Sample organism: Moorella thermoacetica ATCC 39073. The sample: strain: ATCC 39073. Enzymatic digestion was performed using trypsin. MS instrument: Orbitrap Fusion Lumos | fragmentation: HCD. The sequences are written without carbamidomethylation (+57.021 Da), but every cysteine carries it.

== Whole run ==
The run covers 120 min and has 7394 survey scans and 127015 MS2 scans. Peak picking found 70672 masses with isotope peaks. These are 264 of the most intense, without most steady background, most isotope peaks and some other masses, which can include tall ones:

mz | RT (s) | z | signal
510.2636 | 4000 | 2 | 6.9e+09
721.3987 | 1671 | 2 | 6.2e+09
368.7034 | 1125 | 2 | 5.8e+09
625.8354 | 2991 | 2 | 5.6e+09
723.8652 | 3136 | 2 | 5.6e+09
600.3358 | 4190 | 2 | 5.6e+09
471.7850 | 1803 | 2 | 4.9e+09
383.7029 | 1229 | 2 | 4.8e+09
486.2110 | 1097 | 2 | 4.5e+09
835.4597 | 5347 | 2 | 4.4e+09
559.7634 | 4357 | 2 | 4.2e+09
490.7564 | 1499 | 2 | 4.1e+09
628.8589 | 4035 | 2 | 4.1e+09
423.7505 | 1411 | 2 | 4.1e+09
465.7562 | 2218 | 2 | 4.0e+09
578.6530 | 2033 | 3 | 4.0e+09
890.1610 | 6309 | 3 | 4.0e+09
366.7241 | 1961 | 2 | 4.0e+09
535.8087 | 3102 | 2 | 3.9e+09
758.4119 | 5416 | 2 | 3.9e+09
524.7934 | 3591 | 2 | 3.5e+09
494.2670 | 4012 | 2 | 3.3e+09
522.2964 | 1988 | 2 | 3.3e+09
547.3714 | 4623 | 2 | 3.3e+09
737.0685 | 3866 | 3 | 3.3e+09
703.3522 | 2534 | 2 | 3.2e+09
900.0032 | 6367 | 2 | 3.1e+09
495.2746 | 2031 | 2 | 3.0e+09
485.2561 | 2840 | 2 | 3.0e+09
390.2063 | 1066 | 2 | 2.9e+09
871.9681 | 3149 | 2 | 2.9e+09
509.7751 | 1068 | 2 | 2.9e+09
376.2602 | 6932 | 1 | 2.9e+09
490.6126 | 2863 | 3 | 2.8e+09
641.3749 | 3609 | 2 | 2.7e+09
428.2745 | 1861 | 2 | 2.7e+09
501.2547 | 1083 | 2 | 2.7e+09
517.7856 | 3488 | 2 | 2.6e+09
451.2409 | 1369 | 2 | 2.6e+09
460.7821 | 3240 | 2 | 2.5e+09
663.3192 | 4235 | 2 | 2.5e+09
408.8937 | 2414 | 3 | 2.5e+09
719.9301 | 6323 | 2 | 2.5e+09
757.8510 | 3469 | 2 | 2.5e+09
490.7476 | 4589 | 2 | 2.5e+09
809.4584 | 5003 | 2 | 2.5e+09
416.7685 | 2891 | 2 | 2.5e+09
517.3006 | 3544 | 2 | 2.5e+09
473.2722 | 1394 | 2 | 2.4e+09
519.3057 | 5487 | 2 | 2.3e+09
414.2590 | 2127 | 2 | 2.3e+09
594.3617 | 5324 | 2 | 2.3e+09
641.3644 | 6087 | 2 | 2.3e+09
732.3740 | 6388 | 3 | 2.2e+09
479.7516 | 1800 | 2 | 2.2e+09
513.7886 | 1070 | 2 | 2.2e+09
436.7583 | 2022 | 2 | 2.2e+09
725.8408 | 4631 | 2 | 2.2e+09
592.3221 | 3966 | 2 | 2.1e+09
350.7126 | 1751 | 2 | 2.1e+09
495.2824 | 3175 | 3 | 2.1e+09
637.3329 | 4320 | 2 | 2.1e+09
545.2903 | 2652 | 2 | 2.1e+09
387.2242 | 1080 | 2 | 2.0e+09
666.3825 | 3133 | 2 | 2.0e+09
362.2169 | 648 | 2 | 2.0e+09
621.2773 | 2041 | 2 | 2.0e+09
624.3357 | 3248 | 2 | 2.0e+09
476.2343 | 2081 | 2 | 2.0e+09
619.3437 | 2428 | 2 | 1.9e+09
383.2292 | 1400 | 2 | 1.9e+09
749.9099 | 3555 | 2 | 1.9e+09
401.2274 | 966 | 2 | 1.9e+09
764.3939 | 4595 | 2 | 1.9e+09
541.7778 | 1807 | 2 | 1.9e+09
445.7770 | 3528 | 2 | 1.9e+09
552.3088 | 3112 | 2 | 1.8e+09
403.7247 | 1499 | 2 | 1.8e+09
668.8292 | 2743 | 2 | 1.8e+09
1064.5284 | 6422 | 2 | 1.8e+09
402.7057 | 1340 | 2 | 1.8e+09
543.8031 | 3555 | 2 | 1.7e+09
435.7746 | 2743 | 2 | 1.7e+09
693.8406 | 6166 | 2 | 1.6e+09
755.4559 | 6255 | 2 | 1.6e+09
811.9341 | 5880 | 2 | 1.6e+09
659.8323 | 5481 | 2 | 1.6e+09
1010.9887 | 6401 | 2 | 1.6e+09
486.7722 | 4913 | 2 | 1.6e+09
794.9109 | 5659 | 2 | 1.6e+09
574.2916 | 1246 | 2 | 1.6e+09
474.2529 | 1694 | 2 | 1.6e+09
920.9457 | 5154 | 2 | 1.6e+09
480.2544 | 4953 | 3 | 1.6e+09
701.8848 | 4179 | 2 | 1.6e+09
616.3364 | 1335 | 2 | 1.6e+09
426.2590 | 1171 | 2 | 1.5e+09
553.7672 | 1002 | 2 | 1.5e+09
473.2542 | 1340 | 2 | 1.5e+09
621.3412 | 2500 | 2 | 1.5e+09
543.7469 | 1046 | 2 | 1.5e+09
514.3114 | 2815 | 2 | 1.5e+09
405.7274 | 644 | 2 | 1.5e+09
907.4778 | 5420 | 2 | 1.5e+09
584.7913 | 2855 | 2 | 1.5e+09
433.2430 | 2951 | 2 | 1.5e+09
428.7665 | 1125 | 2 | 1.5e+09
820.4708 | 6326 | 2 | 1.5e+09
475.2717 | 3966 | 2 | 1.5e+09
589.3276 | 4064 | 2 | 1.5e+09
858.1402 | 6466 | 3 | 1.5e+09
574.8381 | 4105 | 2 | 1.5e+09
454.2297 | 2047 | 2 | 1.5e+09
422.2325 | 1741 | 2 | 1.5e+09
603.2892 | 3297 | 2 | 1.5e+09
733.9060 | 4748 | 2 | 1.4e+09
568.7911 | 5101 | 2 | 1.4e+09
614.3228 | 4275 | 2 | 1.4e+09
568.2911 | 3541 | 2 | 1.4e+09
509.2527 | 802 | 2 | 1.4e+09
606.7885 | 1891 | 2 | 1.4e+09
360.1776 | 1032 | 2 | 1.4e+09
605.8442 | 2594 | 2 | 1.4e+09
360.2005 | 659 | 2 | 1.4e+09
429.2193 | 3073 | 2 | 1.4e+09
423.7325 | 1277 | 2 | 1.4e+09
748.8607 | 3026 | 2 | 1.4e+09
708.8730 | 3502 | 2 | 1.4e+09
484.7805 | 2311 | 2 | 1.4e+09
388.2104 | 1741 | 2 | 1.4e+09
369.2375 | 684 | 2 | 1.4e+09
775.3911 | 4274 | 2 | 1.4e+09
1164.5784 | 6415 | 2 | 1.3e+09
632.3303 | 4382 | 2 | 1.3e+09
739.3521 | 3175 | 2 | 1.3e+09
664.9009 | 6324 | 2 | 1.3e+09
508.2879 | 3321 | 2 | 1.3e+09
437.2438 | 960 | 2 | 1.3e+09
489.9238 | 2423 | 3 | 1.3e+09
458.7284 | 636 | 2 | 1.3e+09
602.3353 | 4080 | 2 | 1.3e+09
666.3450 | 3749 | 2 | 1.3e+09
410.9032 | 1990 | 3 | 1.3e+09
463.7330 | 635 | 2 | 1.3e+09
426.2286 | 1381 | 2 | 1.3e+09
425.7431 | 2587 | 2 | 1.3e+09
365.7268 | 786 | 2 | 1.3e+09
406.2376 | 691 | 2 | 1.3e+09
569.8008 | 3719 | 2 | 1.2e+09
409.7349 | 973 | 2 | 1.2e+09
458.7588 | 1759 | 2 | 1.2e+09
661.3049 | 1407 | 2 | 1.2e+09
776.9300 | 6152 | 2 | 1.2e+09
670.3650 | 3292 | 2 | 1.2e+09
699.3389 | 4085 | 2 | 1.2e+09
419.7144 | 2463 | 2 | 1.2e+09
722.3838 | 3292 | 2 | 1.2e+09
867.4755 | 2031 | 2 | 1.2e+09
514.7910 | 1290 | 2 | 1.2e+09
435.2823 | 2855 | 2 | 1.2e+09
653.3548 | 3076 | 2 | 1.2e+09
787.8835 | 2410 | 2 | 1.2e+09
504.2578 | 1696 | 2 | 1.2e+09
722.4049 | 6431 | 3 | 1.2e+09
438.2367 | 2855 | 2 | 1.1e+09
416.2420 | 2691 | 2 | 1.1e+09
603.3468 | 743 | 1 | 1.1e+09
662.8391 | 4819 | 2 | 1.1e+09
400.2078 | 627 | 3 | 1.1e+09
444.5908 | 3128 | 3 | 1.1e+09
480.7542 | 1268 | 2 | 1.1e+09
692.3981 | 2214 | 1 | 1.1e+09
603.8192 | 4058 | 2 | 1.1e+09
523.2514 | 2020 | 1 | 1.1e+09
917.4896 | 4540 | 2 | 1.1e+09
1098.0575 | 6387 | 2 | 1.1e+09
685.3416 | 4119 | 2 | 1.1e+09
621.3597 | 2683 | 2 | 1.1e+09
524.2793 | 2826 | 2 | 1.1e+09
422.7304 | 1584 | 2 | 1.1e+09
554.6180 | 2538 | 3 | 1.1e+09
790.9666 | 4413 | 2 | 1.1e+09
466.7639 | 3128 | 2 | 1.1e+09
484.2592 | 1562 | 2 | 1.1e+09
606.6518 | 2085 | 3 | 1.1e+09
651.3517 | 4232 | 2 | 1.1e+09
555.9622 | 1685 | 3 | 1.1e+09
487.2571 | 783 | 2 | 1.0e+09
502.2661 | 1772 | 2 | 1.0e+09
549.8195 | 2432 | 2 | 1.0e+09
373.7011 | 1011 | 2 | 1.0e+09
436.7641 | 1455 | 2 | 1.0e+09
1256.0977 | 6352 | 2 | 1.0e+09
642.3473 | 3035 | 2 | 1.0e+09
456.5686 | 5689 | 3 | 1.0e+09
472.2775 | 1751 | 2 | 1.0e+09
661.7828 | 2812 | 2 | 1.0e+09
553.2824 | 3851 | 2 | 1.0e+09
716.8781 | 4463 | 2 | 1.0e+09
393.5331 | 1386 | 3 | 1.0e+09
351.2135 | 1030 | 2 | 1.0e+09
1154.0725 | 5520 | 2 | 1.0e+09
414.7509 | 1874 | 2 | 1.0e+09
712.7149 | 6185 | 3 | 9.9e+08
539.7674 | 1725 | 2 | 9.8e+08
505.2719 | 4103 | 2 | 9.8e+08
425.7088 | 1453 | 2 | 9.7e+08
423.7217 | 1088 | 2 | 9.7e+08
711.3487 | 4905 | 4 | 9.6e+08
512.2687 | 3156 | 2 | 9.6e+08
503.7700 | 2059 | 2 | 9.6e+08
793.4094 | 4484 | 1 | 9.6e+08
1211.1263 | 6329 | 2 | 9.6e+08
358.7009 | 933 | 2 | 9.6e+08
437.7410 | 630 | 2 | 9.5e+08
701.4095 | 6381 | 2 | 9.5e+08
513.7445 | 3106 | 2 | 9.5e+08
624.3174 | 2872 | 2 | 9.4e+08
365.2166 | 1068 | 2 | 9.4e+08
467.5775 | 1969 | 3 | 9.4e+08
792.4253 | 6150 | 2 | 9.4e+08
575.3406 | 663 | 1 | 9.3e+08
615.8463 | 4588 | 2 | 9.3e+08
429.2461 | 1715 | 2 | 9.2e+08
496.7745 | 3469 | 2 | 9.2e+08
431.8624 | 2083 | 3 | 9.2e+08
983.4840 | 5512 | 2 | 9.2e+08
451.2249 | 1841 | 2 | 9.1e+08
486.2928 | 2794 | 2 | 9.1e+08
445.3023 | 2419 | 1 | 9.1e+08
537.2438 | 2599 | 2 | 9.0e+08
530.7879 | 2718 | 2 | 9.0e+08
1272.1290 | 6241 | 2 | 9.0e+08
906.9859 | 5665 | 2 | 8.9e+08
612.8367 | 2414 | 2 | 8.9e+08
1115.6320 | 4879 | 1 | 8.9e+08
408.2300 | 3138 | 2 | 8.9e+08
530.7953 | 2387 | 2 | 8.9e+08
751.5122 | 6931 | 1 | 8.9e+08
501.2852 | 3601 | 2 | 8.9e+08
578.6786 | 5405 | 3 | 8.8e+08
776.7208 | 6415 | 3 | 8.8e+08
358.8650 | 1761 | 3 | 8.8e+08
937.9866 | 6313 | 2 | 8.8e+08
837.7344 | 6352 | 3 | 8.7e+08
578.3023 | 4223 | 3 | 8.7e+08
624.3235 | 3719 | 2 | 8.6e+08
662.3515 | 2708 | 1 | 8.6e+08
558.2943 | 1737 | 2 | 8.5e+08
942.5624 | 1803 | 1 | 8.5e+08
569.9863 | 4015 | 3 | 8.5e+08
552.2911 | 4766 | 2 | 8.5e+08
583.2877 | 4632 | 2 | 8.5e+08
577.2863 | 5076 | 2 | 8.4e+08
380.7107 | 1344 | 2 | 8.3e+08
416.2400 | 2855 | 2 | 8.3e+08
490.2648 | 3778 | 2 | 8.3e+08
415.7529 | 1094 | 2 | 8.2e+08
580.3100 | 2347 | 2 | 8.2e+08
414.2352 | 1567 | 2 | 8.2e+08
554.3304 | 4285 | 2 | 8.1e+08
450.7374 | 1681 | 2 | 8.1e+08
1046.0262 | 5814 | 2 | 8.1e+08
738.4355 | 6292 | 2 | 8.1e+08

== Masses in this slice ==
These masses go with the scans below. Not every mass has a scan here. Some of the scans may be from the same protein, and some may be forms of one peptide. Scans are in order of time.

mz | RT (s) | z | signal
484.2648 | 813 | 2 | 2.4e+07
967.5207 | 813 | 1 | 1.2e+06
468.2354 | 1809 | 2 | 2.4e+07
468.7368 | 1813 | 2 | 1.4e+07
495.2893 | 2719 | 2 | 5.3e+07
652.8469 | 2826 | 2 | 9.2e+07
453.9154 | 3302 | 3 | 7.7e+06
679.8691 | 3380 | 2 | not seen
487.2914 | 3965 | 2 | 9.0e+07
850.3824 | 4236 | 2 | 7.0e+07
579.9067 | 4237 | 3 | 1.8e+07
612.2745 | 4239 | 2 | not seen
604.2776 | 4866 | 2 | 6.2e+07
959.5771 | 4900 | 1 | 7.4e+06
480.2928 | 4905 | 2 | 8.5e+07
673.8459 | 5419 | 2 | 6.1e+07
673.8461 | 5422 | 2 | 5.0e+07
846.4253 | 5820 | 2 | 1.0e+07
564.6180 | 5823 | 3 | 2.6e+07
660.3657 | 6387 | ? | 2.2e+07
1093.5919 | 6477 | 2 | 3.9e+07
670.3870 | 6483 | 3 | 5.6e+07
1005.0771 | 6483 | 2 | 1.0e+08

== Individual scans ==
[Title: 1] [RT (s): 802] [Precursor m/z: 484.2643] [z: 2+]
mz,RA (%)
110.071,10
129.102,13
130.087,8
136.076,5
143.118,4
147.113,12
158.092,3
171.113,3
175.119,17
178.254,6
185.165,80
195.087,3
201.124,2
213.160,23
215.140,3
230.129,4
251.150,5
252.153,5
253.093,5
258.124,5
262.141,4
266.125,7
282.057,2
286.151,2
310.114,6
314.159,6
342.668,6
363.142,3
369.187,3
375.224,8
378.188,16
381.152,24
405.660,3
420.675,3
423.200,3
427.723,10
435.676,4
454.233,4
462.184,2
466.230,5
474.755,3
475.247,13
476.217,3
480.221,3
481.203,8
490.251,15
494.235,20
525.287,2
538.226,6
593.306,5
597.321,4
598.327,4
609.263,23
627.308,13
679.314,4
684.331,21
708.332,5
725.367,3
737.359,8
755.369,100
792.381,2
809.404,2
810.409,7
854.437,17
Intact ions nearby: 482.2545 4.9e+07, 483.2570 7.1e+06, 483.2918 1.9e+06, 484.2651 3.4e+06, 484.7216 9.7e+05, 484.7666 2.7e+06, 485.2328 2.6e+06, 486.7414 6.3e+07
Assignments: {"110.071": "Imm-H", "129.102": "y1-H2O", "130.087": "y1-NH3", "143.118": "internal VA-CO", "147.113": "y1", "171.113": "internal VA", "185.165": "a2", "195.087": "internal GH", "213.160": "b2", "253.093": "internal HD", "262.141": "y2", "266.125": "internal AGH", "310.114": "internal GHD", "314.159": "y5^2+", "342.668": "y6^2+", "375.224": "y3", "378.188": "y7^2+", "381.152": "internal AGHD", "423.200": "internal GHDL", "427.723": "y8^2+", "481.203": "internal HDLD", "490.251": "y4", "593.306": "b6", "627.308": "y5", "684.331": "y6", "737.359": "y7-H2O", "755.369": "y7", "854.437": "y8"}
Top hit: LVAGHDLDK
Certainty: 0.99
Not ruled out: nothing close
Protein: AAA+ ATPase domain-containing protein (Moth_0638, Q2RKS3)

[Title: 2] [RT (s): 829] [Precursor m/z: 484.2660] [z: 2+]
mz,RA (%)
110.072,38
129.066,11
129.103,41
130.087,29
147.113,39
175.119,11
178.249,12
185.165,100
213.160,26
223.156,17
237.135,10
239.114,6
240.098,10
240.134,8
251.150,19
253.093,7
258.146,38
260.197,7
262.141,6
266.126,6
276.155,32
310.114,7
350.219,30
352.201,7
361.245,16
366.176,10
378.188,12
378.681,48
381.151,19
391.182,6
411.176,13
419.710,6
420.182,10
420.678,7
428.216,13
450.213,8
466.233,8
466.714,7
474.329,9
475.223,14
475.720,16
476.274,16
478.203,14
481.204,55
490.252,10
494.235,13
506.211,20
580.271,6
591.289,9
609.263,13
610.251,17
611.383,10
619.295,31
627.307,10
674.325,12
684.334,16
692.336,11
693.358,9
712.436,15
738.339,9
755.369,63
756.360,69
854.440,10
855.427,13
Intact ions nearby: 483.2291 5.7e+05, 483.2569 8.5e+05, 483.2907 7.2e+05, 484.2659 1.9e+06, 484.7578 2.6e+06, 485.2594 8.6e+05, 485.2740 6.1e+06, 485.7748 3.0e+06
Same precursor as scan 1 and at about the same time. Recurring here: that scan's y1, y2, y4, y5, y6, y7, y7^2+ and y8.
Assignments: {"110.072": "Imm-H", "129.103": "y1-H2O", "130.087": "y1-NH3", "147.113": "y1", "185.165": "a2", "213.160": "b2", "262.141": "y2", "266.126": "internal AGH", "310.114": "internal GHD", "366.176": "internal HDL", "378.188": "y7^2+", "381.151": "internal AGHD", "481.204": "internal HDLD", "490.252": "y4", "627.307": "y5", "684.334": "y6", "738.339": "y7-NH3", "755.369": "y7", "854.440": "y8"}
Top hit: LVAGHDLDK
Certainty: 0.99
Not ruled out: nothing close
Protein: AAA+ ATPase domain-containing protein (Moth_0638, Q2RKS3)
Apparently also in the isolation window: IVHIDDEK (2+), giving y2 276.155, b3 350.219, y3 391.182, y4 506.211, y5 619.295, b6 693.358, y7 855.427

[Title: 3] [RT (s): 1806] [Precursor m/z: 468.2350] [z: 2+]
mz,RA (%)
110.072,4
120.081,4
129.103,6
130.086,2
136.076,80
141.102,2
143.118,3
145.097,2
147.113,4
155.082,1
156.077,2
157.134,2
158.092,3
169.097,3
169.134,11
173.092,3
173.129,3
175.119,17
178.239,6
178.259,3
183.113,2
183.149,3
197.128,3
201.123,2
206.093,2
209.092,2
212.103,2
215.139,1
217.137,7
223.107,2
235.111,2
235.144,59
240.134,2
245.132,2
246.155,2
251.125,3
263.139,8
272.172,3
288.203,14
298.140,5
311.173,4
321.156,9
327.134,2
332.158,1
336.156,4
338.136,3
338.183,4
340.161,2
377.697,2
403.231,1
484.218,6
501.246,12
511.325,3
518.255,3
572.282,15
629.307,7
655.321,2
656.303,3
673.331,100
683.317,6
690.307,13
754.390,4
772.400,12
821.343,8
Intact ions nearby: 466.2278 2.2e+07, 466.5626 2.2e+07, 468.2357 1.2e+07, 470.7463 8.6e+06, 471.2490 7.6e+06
Assignments: {"136.076": "Imm-Y", "145.097": "internal TA-CO", "155.082": "internal TA-H2O", "158.092": "y1-NH3", "173.092": "internal TA", "173.129": "internal VT-CO", "175.119": "y1", "183.113": "internal VT-H2O", "201.123": "internal VT", "235.144": "a2", "245.132": "b2-H2O", "263.139": "b2", "321.156": "y2-NH3", "327.134": "internal YY", "336.156": "internal TAY", "338.183": "y2", "377.697": "y6-H2O^2+", "484.218": "y3-NH3", "501.246": "y3", "572.282": "y4", "655.321": "y5-H2O", "656.303": "y5-NH3", "673.331": "y5", "754.390": "y6-H2O", "772.400": "y6"}
Top hit: YVTAYYR
Certainty: 0.99
Not ruled out: nothing close
Protein: AAA+ ATPase domain-containing protein (Moth_0638, Q2RKS3)

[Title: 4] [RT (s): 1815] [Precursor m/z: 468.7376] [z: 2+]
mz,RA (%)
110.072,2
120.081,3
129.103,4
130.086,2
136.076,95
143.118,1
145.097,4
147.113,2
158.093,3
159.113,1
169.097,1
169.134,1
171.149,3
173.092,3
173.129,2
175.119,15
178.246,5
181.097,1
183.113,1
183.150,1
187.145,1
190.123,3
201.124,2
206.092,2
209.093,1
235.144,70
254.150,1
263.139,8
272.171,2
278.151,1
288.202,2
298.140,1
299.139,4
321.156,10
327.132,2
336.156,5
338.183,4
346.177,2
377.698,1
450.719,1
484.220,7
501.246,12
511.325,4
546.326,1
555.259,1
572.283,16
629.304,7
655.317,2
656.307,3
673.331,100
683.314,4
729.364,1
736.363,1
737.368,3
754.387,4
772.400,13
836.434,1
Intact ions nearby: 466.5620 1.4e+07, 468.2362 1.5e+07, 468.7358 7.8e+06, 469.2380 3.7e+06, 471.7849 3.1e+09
Assignments: {"136.076": "Imm-Y", "145.097": "internal TA-CO", "158.093": "y1-NH3", "173.092": "internal TA", "173.129": "internal VT-CO", "175.119": "y1", "183.113": "internal VT-H2O", "201.124": "internal VT", "235.144": "a2", "263.139": "b2", "299.139": "internal YY-CO", "321.156": "y2-NH3", "327.132": "internal YY", "336.156": "internal TAY", "338.183": "y2", "346.177": "b3-H2O", "377.698": "y6-H2O^2+", "484.220": "y3-NH3", "501.246": "y3", "555.259": "y4-NH3", "572.283": "y4", "655.317": "y5-H2O", "656.307": "y5-NH3", "673.331": "y5", "754.387": "y6-H2O", "772.400": "y6"}
Top hit: YVTAYYR via the M+1 peak
Certainty: 0.99
Not ruled out: nothing close
Protein: AAA+ ATPase domain-containing protein (Moth_0638, Q2RKS3)

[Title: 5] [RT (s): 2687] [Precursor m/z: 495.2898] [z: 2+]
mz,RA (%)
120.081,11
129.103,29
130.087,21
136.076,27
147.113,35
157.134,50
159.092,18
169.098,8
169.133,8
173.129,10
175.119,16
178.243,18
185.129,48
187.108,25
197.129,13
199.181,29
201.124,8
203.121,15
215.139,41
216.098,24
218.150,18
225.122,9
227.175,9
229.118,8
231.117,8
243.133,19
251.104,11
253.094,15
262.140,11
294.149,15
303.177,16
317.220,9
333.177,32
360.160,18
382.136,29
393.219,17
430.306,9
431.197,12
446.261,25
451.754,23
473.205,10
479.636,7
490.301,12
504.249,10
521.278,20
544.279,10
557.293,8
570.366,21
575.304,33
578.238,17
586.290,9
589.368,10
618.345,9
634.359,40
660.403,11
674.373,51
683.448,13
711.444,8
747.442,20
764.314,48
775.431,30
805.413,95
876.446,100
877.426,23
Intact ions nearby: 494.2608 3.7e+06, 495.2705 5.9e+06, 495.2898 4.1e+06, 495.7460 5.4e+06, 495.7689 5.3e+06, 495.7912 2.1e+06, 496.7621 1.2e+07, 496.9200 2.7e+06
Assignments: {"129.103": "y1-H2O", "130.087": "y1-NH3", "147.113": "y1", "215.139": "a2", "225.122": "b2-H2O", "243.133": "b2", "294.149": "y2", "393.219": "y3", "504.249": "y4-NH3", "521.278": "y4", "570.366": "y5-CH4SO", "634.359": "y5", "683.448": "y6-CH4SO", "747.442": "y6"}
Top hit: ELILQVM[Oxidation]K
Certainty: 0.99
Not ruled out: nothing close
Protein: AAA+ ATPase domain-containing protein (Moth_0638, Q2RKS3)
Apparently also in the isolation window: IAMVEIADK (2+), giving b2 185.129, y2 262.140, y3 333.177, y4 446.261, b5 544.279, y5 575.304, y6 674.373, y7 805.413, y8 876.446

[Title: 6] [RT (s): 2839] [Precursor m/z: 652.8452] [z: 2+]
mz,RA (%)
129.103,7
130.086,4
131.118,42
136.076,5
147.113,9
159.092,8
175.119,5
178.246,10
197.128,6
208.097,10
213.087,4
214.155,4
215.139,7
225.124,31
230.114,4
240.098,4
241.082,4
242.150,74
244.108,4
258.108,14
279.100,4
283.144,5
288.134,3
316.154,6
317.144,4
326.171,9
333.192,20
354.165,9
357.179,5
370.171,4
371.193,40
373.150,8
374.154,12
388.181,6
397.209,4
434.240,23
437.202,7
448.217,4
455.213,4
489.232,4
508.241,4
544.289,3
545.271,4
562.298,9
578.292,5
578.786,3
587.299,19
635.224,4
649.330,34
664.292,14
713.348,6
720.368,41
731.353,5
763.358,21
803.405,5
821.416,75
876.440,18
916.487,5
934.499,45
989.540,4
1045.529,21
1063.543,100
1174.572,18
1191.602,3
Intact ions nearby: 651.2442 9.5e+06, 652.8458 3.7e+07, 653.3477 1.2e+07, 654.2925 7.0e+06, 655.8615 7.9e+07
Assignments: {"129.103": "y1-H2O", "130.086": "y1-NH3", "147.113": "y1", "159.092": "Imm-W", "197.128": "internal LT-H2O", "214.155": "a2", "215.139": "internal LT", "225.124": "b2-NH3", "230.114": "internal QT", "240.098": "internal QE-H2O", "242.150": "b2", "258.108": "internal QE", "288.134": "internal TW", "317.144": "internal SQT", "333.192": "y2", "354.165": "b3-NH3", "371.193": "b3", "388.181": "internal TASQ", "434.240": "y3", "544.289": "y4-H2O", "545.271": "y4-NH3", "562.298": "y4", "587.299": "y10-H2O^2+", "649.330": "y5", "720.368": "y6", "803.405": "y7-H2O", "821.416": "y7", "916.487": "y8-H2O", "934.499": "y8", "1045.529": "y9-H2O", "1063.543": "y9", "1174.572": "y10-NH3", "1191.602": "y10"}
Top hit: LQELTASQTWK
Certainty: 0.99
Not ruled out: nothing close
Protein: AAA+ ATPase domain-containing protein (Moth_0638, Q2RKS3)

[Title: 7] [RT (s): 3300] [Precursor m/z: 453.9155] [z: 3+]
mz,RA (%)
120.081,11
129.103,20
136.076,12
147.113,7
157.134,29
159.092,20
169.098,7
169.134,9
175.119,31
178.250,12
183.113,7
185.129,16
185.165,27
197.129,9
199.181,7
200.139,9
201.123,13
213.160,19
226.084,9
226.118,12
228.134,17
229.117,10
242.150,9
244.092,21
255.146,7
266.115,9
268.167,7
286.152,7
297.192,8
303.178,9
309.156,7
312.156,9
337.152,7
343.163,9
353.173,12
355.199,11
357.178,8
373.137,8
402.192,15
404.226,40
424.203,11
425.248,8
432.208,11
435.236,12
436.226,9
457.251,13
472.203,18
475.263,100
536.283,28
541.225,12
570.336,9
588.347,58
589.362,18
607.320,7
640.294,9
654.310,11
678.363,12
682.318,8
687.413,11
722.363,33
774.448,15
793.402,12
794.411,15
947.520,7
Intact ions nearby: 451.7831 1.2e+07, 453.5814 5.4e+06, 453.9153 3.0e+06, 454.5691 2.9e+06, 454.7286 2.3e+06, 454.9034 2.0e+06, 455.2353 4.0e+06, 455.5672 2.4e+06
Assignments: {"175.119": "y1", "201.123": "a2", "229.117": "b2", "286.152": "y2-NH3", "303.178": "y2", "343.163": "b3", "357.178": "internal NEI", "373.137": "internal ENE", "404.226": "y3", "457.251": "y4-H2O", "472.203": "b4", "475.263": "y4", "570.336": "y5-H2O", "588.347": "y5", "654.310": "b6-H2O", "687.413": "y6", "774.448": "y7"}
Top hit: VENEISVLATQR via the M+1 peak
Certainty: 0.99
Not ruled out: nothing close
Protein: AAA+ ATPase domain-containing protein (Moth_0638, Q2RKS3)

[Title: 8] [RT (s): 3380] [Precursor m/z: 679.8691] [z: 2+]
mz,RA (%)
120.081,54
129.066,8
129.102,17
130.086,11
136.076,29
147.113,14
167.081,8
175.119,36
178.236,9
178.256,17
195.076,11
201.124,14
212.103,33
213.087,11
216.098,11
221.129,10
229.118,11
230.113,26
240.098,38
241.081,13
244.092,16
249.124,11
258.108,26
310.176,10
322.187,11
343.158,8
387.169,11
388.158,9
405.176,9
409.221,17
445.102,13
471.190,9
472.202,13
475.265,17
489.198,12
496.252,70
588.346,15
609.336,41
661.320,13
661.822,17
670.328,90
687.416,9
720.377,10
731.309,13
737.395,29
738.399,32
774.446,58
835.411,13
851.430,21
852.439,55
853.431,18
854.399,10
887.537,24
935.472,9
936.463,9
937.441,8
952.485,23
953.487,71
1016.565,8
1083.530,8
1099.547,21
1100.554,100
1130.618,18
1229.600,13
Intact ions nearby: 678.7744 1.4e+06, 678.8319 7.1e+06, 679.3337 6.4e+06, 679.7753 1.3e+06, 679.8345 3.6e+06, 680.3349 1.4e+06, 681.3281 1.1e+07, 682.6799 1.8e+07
Assignments: {"175.119": "y1", "201.124": "a2", "229.118": "b2", "343.158": "b3", "472.202": "b4", "475.265": "y4", "588.346": "y5", "687.416": "y6", "774.446": "y7", "887.537": "y8", "1016.565": "y9", "1130.618": "y10"}
Top hit: VENEISVLATQR
Certainty: 0.99
Not ruled out: nothing close
Protein: AAA+ ATPase domain-containing protein (Moth_0638, Q2RKS3)
Apparently also in the isolation window: QEFTNQISSFR (2+), giving b2 258.108, y2 322.187, b3 405.176, y3 409.221, y4 496.252, y5 609.336, y6 737.395, y8 952.485, y9 1099.547

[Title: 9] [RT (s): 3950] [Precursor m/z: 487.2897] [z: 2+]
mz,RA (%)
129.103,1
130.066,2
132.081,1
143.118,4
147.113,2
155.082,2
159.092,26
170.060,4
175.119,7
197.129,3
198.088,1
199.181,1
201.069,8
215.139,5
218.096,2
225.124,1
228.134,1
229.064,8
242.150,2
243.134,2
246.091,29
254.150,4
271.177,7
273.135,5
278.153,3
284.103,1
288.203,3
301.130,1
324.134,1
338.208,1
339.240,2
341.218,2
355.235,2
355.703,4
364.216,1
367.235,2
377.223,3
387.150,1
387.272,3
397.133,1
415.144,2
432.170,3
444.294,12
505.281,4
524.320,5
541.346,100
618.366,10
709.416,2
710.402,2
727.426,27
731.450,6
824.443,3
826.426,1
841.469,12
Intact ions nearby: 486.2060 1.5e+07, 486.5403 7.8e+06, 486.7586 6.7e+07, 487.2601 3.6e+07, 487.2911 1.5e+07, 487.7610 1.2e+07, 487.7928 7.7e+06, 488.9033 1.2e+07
Relative to scan 5, the neutral mass is about 16.00 Da lighter. Recurring here: scan 5's b2 and y1. Shifted by that mass: scan 5's y2 to 278.153, y3 to 377.223, y4 to 505.281, y5 to 618.366, y6 to 731.450.
Assignments: {"129.103": "y1-H2O", "147.113": "y1", "215.139": "a2", "225.124": "b2-H2O", "243.134": "b2", "278.153": "y2", "338.208": "b3-H2O", "377.223": "y3", "505.281": "y4", "618.366": "y5", "731.450": "y6"}
Top hit: ELILQVMK
Certainty: 0.90
Not ruled out: nothing close
Protein: AAA+ ATPase domain-containing protein (Moth_0638, Q2RKS3)
Apparently also in the isolation window: MNWPGVIR (2+), giving y1 175.119, b2 246.091, y2 288.203, y3 387.272, b3 432.170, y4 444.294, y5 541.346, y6 727.426, y7 841.469

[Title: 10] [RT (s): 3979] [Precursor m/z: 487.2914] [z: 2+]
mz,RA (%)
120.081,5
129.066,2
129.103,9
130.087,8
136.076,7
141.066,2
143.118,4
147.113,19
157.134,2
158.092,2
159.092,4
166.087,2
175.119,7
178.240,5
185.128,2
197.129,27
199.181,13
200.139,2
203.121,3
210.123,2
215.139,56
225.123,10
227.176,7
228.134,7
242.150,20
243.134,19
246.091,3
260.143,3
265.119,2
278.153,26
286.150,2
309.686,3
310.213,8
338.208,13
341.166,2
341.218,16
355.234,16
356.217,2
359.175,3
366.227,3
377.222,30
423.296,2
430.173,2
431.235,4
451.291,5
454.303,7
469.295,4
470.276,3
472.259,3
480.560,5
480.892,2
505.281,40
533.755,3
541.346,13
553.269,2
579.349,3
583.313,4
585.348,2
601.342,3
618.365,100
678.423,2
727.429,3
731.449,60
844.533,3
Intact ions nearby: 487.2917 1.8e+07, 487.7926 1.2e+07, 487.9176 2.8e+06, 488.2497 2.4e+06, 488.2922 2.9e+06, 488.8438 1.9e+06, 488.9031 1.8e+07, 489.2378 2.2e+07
Same precursor as scan 9 and at about the same time. Recurring here: that scan's b2, y1, y2, y3, y4, y5 and y6.
Assignments: {"129.103": "y1-H2O", "130.087": "y1-NH3", "147.113": "y1", "199.181": "internal LI-CO", "200.139": "internal QV-CO", "215.139": "a2", "225.123": "b2-H2O", "227.176": "internal LI", "228.134": "internal QV", "242.150": "internal LQ", "243.134": "b2", "260.143": "y2-H2O", "278.153": "y2", "309.686": "y5^2+", "338.208": "b3-H2O", "341.218": "internal LQV", "355.234": "internal ILQ", "356.217": "b3", "359.175": "internal QVM", "366.227": "y6^2+", "377.222": "y3", "451.291": "b4-H2O", "454.303": "internal ILQV", "472.259": "internal LQVM", "505.281": "y4", "579.349": "b5-H2O", "601.342": "y5-NH3", "618.365": "y5", "678.423": "b6-H2O", "731.449": "y6", "844.533": "y7"}
Top hit: ELILQVMK
Certainty: 0.99
Not ruled out: nothing close
Protein: AAA+ ATPase domain-containing protein (Moth_0638, Q2RKS3)

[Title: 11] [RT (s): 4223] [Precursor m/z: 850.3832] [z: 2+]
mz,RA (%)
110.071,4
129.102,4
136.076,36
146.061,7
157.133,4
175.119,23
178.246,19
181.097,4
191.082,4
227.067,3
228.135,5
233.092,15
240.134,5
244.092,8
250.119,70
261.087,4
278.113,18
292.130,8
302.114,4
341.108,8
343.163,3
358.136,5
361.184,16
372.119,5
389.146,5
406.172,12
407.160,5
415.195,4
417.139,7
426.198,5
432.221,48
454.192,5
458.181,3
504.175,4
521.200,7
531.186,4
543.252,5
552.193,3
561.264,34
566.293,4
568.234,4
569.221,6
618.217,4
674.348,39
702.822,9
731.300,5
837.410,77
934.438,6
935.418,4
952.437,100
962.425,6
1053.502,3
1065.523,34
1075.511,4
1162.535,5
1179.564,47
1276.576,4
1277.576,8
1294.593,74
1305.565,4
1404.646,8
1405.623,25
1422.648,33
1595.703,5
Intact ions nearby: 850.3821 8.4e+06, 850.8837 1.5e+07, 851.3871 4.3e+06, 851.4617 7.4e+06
Assignments: {"136.076": "Imm-Y", "175.119": "y1", "228.135": "internal NL", "244.092": "internal QD", "250.119": "a2", "261.087": "b2-NH3", "278.113": "b2", "292.130": "internal YQ", "343.163": "internal DNL", "358.136": "internal QDN", "361.184": "y3", "389.146": "b3-NH3", "406.172": "b3", "415.195": "y4-NH3", "432.221": "y4", "504.175": "b4-NH3", "521.200": "b4", "543.252": "y5-H2O", "561.264": "y5", "618.217": "b5-NH3", "674.348": "y6", "702.822": "y12-H2O^2+", "731.300": "b6-NH3", "837.410": "y7", "935.418": "y8-NH3", "952.437": "y8", "1065.523": "y9", "1162.535": "y10-NH3", "1179.564": "y10", "1276.576": "y11-H2O", "1277.576": "y11-NH3", "1294.593": "y11", "1404.646": "y12-H2O", "1405.623": "y12-NH3", "1422.648": "y12"}
Top hit: NYQDNLDYLEAGER
Certainty: 0.99
Not ruled out: nothing close
Protein: AAA+ ATPase domain-containing protein (Moth_0638, Q2RKS3)

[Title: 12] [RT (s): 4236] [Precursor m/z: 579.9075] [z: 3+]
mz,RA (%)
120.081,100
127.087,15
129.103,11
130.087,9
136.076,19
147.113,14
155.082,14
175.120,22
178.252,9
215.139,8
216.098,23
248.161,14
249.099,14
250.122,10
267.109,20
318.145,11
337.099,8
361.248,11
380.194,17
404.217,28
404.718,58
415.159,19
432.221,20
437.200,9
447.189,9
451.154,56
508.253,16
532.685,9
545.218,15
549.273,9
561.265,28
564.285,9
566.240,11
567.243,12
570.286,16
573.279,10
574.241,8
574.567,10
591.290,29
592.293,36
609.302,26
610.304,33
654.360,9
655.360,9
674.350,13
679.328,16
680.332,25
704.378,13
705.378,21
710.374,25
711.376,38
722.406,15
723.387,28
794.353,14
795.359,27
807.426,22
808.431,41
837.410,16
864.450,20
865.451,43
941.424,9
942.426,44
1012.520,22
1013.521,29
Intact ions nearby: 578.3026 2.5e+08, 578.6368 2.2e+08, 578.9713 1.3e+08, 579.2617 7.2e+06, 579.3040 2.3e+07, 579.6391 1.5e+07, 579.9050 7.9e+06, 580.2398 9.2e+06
Assignments: {"136.076": "Imm-Y", "175.120": "y1", "250.122": "a2", "432.221": "y4", "561.265": "y5", "674.350": "y6", "837.410": "y7"}
Top hit: NYQDNLDYLEAGER, carrying a calcium ion in place of two protons (+37.947 Da) at an undetermined site
Certainty: 0.40
Not ruled out: nothing close
Protein: AAA+ ATPase domain-containing protein (Moth_0638, Q2RKS3), if the peptide is right

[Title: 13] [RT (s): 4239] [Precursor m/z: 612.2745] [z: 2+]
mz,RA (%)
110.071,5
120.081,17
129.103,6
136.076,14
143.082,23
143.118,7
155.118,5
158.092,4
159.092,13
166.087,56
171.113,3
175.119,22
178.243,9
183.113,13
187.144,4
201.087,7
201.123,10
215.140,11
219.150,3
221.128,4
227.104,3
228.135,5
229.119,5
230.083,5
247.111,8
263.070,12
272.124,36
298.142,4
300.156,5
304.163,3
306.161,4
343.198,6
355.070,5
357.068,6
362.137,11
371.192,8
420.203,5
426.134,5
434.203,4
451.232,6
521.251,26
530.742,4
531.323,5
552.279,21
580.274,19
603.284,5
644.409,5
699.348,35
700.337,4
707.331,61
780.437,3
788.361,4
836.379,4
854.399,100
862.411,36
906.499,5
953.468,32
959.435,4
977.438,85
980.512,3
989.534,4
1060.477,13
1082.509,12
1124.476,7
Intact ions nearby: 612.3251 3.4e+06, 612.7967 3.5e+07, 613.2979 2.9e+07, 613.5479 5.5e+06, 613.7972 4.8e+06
Assignments: {"120.081": "Imm-F", "136.076": "Imm-Y", "158.092": "y1-NH3", "175.119": "y1", "183.113": "b2-CH4SO", "247.111": "b2", "298.142": "b3-CH4SO", "304.163": "y2", "362.137": "b3", "426.134": "internal M[Oxidation]DY", "434.203": "y3-NH3", "451.232": "y3", "552.279": "y4", "580.274": "precursor-CH4SO^2+", "699.348": "y5", "862.411": "y6", "959.435": "y7-H2O", "977.438": "y7", "1060.477": "y8-CH4SO", "1124.476": "y8"}
Top hit: VM[Oxidation]DYFTFER
Certainty: 0.99
Not ruled out: nothing close
Protein: AAA+ ATPase domain-containing protein (Moth_0638, Q2RKS3)
Apparently also in the isolation window: AAEVFWTNMR (2+), giving b2 143.082, b3 272.124, y2 306.161, b4 371.192, y3 420.203, y4 521.251, y5 707.331, y6 854.399, y7 953.468, y8 1082.509

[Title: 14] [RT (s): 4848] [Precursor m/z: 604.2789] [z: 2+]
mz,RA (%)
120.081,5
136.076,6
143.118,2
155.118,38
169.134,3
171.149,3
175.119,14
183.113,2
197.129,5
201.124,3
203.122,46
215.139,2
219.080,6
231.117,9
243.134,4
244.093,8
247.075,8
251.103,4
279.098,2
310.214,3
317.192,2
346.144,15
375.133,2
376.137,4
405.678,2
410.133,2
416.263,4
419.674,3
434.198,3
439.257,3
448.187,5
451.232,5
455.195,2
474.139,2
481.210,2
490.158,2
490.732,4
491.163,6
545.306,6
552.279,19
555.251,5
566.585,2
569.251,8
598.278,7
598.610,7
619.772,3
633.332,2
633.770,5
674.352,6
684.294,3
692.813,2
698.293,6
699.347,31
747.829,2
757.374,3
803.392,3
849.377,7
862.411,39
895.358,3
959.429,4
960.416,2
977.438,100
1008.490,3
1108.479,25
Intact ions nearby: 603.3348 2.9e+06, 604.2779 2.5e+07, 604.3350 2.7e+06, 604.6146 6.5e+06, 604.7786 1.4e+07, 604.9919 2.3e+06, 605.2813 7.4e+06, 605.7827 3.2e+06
Compared with scan 13, the neutral mass is about 15.99 Da lighter. The peaks in common include scan 13's y1, y3, y4, y5, y6 and y7. Moved by the same mass: that scan's b2 to 231.117, b3 to 346.144, y8 to 1108.479.
Assignments: {"120.081": "Imm-F", "136.076": "Imm-Y", "175.119": "y1", "203.122": "a2", "219.080": "internal MD-CO", "231.117": "b2", "247.075": "internal MD", "251.103": "internal DY-CO", "279.098": "internal DY", "346.144": "b3", "451.232": "y3", "552.279": "y4", "699.347": "y5", "862.411": "y6", "959.429": "y7-H2O", "960.416": "y7-NH3", "977.438": "y7", "1108.479": "y8"}
Top hit: VMDYFTFER
Certainty: 0.99
Not ruled out: nothing close
Protein: AAA+ ATPase domain-containing protein (Moth_0638, Q2RKS3)

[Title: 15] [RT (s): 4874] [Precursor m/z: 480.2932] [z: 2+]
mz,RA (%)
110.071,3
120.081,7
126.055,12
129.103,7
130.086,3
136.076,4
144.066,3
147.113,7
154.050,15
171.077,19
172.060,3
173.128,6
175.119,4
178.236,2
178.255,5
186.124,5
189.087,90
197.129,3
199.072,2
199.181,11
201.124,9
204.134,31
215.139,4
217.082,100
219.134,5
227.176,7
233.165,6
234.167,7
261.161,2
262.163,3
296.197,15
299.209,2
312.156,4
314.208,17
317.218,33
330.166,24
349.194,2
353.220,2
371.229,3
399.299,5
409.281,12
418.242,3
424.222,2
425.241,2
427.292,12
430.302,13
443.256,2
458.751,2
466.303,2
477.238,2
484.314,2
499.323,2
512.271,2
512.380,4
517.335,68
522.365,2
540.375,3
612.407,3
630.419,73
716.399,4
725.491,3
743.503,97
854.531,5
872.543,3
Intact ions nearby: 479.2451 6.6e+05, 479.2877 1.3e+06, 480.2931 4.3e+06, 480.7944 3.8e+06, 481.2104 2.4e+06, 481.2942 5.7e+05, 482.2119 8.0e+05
Assignments: {"129.103": "y1-H2O", "130.086": "y1-NH3", "147.113": "y1", "173.128": "internal LS-CO", "186.124": "y2-H2O", "189.087": "a2", "199.072": "b2-H2O", "199.181": "internal LL-CO", "201.124": "internal LS", "204.134": "y2", "217.082": "b2", "227.176": "internal LL", "296.197": "internal LLS-H2O", "299.209": "y3-H2O", "312.156": "b3-H2O", "314.208": "internal LLS", "317.218": "y3", "330.166": "b3", "371.229": "internal SLLG", "425.241": "b4-H2O", "427.292": "internal LLSL", "430.302": "y4", "499.323": "y5-H2O", "512.271": "b5-H2O", "517.335": "y5", "612.407": "y6-H2O", "630.419": "y6", "725.491": "y7-H2O", "743.503": "y7", "854.531": "y8-H2O", "872.543": "y8"}
Top hit: SELLSLLGK
Certainty: 0.99
Not ruled out: nothing close
Protein: AAA+ ATPase domain-containing protein (Moth_0638, Q2RKS3)

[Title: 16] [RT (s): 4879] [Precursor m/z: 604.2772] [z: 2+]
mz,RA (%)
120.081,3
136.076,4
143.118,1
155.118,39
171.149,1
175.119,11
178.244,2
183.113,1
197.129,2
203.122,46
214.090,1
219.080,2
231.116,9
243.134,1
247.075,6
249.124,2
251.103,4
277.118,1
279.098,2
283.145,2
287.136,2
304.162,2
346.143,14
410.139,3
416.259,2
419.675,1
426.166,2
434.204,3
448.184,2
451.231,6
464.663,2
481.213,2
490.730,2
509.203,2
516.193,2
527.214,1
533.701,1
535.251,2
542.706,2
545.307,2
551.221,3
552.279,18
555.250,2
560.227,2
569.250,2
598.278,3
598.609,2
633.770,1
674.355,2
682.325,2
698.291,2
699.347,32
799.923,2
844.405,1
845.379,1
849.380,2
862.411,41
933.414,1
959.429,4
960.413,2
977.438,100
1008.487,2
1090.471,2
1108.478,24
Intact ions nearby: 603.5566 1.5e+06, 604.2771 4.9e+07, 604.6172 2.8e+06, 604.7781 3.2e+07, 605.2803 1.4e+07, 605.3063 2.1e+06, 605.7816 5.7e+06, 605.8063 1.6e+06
Same precursor as scan 14. Shared peaks include that scan's b3, y1, y3, y4, y5, y6, y7 and y8.
Assignments: {"120.081": "Imm-F", "136.076": "Imm-Y", "175.119": "y1", "203.122": "a2", "219.080": "internal MD-CO", "231.116": "b2", "247.075": "internal MD", "249.124": "internal FT", "251.103": "internal DY-CO", "277.118": "internal FE", "279.098": "internal DY", "287.136": "y2-NH3", "304.162": "y2", "346.143": "b3", "410.139": "internal MDY", "426.166": "internal DYF", "434.204": "y3-NH3", "451.231": "y3", "481.213": "a4", "509.203": "b4", "527.214": "internal DYFT", "535.251": "y4-NH3", "552.279": "y4", "682.325": "y5-NH3", "699.347": "y5", "844.405": "y6-H2O", "845.379": "y6-NH3", "862.411": "y6", "959.429": "y7-H2O", "960.413": "y7-NH3", "977.438": "y7", "1090.471": "y8-H2O", "1108.478": "y8"}
Top hit: VMDYFTFER
Certainty: 0.99
Not ruled out: nothing close
Protein: AAA+ ATPase domain-containing protein (Moth_0638, Q2RKS3)

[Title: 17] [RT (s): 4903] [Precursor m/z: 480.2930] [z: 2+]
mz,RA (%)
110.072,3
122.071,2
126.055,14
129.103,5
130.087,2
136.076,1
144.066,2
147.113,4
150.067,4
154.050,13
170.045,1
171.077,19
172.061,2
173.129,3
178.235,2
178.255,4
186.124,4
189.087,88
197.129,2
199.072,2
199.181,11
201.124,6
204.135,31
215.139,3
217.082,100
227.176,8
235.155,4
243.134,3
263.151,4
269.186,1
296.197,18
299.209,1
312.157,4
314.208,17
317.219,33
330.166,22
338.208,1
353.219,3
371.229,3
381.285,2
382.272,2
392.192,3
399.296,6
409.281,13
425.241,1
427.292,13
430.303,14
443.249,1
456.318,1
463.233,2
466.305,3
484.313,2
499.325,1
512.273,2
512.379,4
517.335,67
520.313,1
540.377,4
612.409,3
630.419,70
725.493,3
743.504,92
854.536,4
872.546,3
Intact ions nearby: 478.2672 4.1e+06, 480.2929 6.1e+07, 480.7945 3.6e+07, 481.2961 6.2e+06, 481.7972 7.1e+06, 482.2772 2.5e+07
Same precursor as scan 15 and at about the same time. Recurring here: that scan's y1, y2, y3, y4, y5, y6, y7 and y8.
Assignments: {"129.103": "y1-H2O", "130.087": "y1-NH3", "147.113": "y1", "173.129": "internal LS-CO", "186.124": "y2-H2O", "189.087": "a2", "199.072": "b2-H2O", "199.181": "internal LL-CO", "201.124": "internal LS", "204.135": "y2", "215.139": "internal EL-CO", "217.082": "b2", "227.176": "internal LL", "243.134": "internal EL", "296.197": "internal LLS-H2O", "299.209": "y3-H2O", "312.157": "b3-H2O", "314.208": "internal LLS", "317.219": "y3", "330.166": "b3", "371.229": "internal SLLG", "425.241": "b4-H2O", "427.292": "internal LLSL", "430.303": "y4", "443.249": "b4", "499.325": "y5-H2O", "512.273": "b5-H2O", "517.335": "y5", "612.409": "y6-H2O", "630.419": "y6", "725.493": "y7-H2O", "743.504": "y7", "854.536": "y8-H2O", "872.546": "y8"}
Top hit: SELLSLLGK
Certainty: 0.99
Not ruled out: nothing close
Protein: AAA+ ATPase domain-containing protein (Moth_0638, Q2RKS3)

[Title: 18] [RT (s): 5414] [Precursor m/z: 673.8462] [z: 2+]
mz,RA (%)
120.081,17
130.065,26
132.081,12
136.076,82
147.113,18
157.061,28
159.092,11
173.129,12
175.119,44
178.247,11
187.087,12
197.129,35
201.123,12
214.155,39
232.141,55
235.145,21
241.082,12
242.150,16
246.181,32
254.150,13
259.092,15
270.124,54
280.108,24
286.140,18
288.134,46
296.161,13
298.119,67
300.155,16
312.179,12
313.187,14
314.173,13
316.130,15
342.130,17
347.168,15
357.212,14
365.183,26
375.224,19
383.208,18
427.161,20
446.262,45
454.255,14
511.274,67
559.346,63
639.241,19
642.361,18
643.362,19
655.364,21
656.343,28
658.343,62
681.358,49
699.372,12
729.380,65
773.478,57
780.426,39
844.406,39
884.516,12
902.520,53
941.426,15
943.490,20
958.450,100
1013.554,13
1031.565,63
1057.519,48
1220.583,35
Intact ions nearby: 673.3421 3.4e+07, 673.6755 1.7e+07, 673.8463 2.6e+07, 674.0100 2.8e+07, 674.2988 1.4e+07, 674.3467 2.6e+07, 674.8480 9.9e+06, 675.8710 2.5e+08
Assignments: {"147.113": "y1", "159.092": "Imm-W", "246.181": "y2", "288.134": "a2", "296.161": "internal LAE-H2O", "298.119": "b2-H2O", "300.155": "internal AEV", "314.173": "internal LAE", "316.130": "b2", "357.212": "y3-H2O", "375.224": "y3", "427.161": "b3-H2O", "446.262": "y4", "559.346": "y5", "773.478": "y7", "884.516": "y8-H2O", "902.520": "y8", "1013.554": "y9-H2O", "1031.565": "y9"}
Top hit: EWEETILAEVK
Certainty: 0.99
Not ruled out: nothing close
Protein: AAA+ ATPase domain-containing protein (Moth_0638, Q2RKS3)
Apparently also in the isolation window: QLASLADVYVNDAFGAAHR (3+), giving y1 175.119, b2 242.150, y2 312.179, b3 313.187, y4 454.255, y5 511.274, y6 658.343, b7 699.372, y7 729.380, y8 844.406, y9 958.450, y10 1057.519, y11 1220.583

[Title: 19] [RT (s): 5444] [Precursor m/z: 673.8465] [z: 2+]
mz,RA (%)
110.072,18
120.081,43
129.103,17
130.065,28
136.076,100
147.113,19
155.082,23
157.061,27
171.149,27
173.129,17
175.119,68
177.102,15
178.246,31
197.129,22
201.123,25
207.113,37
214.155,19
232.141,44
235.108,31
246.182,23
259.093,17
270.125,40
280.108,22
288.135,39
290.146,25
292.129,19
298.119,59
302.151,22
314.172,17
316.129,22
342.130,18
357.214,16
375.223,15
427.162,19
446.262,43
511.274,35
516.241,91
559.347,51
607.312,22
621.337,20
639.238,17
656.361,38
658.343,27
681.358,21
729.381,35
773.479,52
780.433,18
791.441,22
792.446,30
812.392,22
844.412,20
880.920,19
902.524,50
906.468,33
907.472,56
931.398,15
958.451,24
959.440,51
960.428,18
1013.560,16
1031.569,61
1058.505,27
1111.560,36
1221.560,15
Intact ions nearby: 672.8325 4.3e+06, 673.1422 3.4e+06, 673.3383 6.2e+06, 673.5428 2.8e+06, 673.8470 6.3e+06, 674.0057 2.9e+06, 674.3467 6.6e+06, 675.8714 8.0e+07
Same precursor as scan 18 and at about the same time. Shared peaks include scan 18's y1, y2, y3, y4, y5, y7, y8 and y9.
Assignments: {"129.103": "y1-H2O", "147.113": "y1", "246.182": "y2", "288.135": "a2", "298.119": "b2-H2O", "314.172": "internal LAE", "316.129": "b2", "357.214": "y3-H2O", "375.223": "y3", "427.162": "b3-H2O", "446.262": "y4", "559.347": "y5", "773.479": "y7", "902.524": "y8", "1013.560": "y9-H2O", "1031.569": "y9"}
Top hit: EWEETILAEVK
Certainty: 0.99
Not ruled out: nothing close
Protein: AAA+ ATPase domain-containing protein (Moth_0638, Q2RKS3)
Apparently also in the isolation window: YAGFDGIIFEGR (2+), giving y1 175.119, y2 232.141, b2 235.108, b3 292.129, y5 621.337, y7 791.441, y8 906.468

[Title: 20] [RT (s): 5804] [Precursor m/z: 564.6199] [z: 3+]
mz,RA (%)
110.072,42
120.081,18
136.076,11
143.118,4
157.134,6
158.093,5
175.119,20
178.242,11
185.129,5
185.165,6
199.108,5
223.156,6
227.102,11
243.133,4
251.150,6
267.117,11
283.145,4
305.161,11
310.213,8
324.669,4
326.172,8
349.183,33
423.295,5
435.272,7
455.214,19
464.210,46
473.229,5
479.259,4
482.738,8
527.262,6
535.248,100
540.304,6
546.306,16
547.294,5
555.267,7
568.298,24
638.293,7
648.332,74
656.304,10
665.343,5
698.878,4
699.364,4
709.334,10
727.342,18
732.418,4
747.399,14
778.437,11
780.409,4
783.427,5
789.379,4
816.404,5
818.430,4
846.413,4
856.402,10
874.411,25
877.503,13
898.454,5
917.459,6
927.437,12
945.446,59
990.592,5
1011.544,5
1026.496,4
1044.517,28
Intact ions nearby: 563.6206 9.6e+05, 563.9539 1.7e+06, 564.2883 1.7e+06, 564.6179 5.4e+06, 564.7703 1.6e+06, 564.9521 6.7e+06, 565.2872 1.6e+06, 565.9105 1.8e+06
Assignments: {"110.072": "Imm-H", "120.081": "Imm-F", "157.134": "internal LA-CO", "158.093": "y1-NH3", "175.119": "y1", "185.129": "internal LA", "223.156": "internal LH-CO", "251.150": "internal LH", "324.669": "y6^2+", "349.183": "y3", "464.210": "y4", "473.229": "b8^2+", "527.262": "b4", "535.248": "y5", "638.293": "b5-H2O", "648.332": "y6", "656.304": "b5", "699.364": "y13-H2O^2+", "709.334": "b6-H2O", "727.342": "b6", "747.399": "y7", "818.430": "y8", "846.413": "a7", "856.402": "b7-H2O", "874.411": "b7", "927.437": "b8-H2O", "945.446": "b8", "1026.496": "b9-H2O", "1044.517": "b9"}
Top hit: EFLHEAFAVLADSSR
Certainty: 0.99
Not ruled out: nothing close
Protein: AAA+ ATPase domain-containing protein (Moth_0638, Q2RKS3)

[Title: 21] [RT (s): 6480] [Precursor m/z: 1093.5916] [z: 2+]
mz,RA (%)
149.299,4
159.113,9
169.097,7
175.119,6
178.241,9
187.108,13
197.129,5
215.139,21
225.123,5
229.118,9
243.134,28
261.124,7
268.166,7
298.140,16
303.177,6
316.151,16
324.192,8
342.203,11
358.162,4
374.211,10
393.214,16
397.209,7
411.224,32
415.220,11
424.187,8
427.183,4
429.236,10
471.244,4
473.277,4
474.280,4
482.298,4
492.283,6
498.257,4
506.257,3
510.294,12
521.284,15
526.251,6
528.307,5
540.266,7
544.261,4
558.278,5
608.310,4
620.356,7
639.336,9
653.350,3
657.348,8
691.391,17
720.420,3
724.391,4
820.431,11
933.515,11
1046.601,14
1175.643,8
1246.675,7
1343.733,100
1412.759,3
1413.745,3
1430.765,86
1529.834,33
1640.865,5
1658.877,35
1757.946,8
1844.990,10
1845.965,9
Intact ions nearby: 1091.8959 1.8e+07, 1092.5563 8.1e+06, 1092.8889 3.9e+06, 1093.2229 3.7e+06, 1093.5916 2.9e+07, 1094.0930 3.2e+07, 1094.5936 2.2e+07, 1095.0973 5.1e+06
Assignments: {"159.113": "internal VS-CO", "169.097": "internal PA", "175.119": "y1", "187.108": "internal VS", "215.139": "a2", "225.123": "b2-H2O", "229.118": "internal VE", "243.134": "b2", "298.140": "internal PAE", "303.177": "y3", "316.151": "internal SVE", "324.192": "b3-H2O", "342.203": "b3", "374.211": "y4", "411.224": "b4-H2O", "415.220": "internal VSVE", "429.236": "b4", "510.294": "b5-H2O", "521.284": "y5", "528.307": "b5", "620.356": "y6", "639.336": "b6-H2O", "653.350": "internal PAELLE", "657.348": "b6", "691.391": "y7", "820.431": "y8", "933.515": "y9", "1046.601": "y10", "1175.643": "y11", "1246.675": "y12", "1343.733": "y13", "1412.759": "y14-H2O", "1413.745": "y14-NH3", "1430.765": "y14", "1529.834": "y15", "1640.865": "y16-H2O", "1658.877": "y16", "1757.946": "y17", "1844.990": "y18"}
Top hit: ELVSVEVSPAELLEAVFAGAR
Certainty: 0.99
Not ruled out: nothing close
Protein: AAA+ ATPase domain-containing protein (Moth_0638, Q2RKS3)

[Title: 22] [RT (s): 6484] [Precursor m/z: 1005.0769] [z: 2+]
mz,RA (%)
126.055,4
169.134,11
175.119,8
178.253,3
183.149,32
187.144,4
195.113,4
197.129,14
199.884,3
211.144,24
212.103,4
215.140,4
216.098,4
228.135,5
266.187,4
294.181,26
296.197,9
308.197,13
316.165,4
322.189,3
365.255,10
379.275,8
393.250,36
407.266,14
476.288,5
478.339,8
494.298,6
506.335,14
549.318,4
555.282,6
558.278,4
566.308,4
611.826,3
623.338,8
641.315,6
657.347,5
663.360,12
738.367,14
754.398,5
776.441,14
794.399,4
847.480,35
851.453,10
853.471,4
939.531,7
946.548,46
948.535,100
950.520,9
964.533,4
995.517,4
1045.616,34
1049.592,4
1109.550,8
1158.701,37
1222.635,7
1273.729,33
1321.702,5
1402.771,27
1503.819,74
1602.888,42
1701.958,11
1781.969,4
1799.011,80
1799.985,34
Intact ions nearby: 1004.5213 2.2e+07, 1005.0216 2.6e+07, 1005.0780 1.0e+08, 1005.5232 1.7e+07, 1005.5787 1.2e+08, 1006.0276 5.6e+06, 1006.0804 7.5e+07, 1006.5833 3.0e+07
Assignments: {"169.134": "internal PV-CO", "175.119": "y1", "183.149": "a2", "195.113": "internal PP", "197.129": "internal PV", "211.144": "b2", "228.135": "internal LN", "294.181": "internal PPV", "296.197": "internal PVV", "308.197": "b3", "322.189": "y2", "393.250": "internal PPVV", "407.266": "b4", "478.339": "a5", "494.298": "internal PPVVT", "506.335": "b5", "549.318": "y4", "623.338": "internal PPVVTE", "641.315": "internal PVVTED", "663.360": "y5", "776.441": "y6", "847.480": "y7", "851.453": "b8", "939.531": "y17-H2O^2+", "946.548": "y8", "948.535": "y17^2+", "964.533": "b9", "1045.616": "y9", "1158.701": "y10", "1273.729": "y11", "1402.771": "y12", "1503.819": "y13", "1602.888": "y14", "1701.958": "y15", "1781.969": "y16-NH3", "1799.011": "y16"}
Top hit: LPPVVTEDLVVALNNLFR
Certainty: 0.99
Not ruled out: nothing close
Protein: AAA+ ATPase domain-containing protein (Moth_0638, Q2RKS3)

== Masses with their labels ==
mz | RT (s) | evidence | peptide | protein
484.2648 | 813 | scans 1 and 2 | LVAGHDLDK | AAA+ ATPase domain-containing protein (Q2RKS3)
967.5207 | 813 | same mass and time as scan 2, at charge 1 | LVAGHDLDK | AAA+ ATPase domain-containing protein (Q2RKS3)
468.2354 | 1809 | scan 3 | YVTAYYR | AAA+ ATPase domain-containing protein (Q2RKS3)
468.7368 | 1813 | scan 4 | YVTAYYR via the M+1 peak | AAA+ ATPase domain-containing protein (Q2RKS3)
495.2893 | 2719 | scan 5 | ELILQVM[Oxidation]K | AAA+ ATPase domain-containing protein (Q2RKS3)
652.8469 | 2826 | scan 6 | LQELTASQTWK | AAA+ ATPase domain-containing protein (Q2RKS3)
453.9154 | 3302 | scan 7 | VENEISVLATQR via the M+1 peak | AAA+ ATPase domain-containing protein (Q2RKS3)
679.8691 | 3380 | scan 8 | VENEISVLATQR | AAA+ ATPase domain-containing protein (Q2RKS3)
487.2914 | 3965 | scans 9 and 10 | ELILQVMK | AAA+ ATPase domain-containing protein (Q2RKS3)
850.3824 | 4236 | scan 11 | NYQDNLDYLEAGER | AAA+ ATPase domain-containing protein (Q2RKS3)
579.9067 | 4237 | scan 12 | NYQDNLDYLEAGER + a calcium ion in place of two protons (+37.947 Da) (site open) (only a guess) | AAA+ ATPase domain-containing protein (Q2RKS3), if the peptide is right
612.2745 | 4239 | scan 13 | VM[Oxidation]DYFTFER | AAA+ ATPase domain-containing protein (Q2RKS3)
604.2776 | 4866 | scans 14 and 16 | VMDYFTFER | AAA+ ATPase domain-containing protein (Q2RKS3)
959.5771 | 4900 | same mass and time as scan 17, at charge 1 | SELLSLLGK | AAA+ ATPase domain-containing protein (Q2RKS3)
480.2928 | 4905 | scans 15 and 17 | SELLSLLGK | AAA+ ATPase domain-containing protein (Q2RKS3)
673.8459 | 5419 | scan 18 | EWEETILAEVK | AAA+ ATPase domain-containing protein (Q2RKS3)
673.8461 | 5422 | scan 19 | EWEETILAEVK | AAA+ ATPase domain-containing protein (Q2RKS3)
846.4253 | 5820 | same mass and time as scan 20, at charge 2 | EFLHEAFAVLADSSR | AAA+ ATPase domain-containing protein (Q2RKS3)
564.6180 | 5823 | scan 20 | EFLHEAFAVLADSSR | AAA+ ATPase domain-containing protein (Q2RKS3)
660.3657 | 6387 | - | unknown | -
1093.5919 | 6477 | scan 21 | ELVSVEVSPAELLEAVFAGAR | AAA+ ATPase domain-containing protein (Q2RKS3)
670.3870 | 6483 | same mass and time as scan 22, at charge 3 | LPPVVTEDLVVALNNLFR | AAA+ ATPase domain-containing protein (Q2RKS3)
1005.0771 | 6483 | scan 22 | LPPVVTEDLVVALNNLFR | AAA+ ATPase domain-containing protein (Q2RKS3)

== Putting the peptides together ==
- Scans 1, 2, 3, 4, 5, 6, 7, 8, 9, 10, 11, 13, 14, 15, 16, 17, 18, 19, 20, 21 and 22: 12 peptides of AAA+ ATPase domain-containing protein (Moth_0638, Q2RKS3). These scans cover residues 951-965, 970-978, 986-992, 1007-1017, 1036-1047, 1093-1125, 1129-1176 and 1185-1193 of its 1203 residues. Scan 12 may belong here too.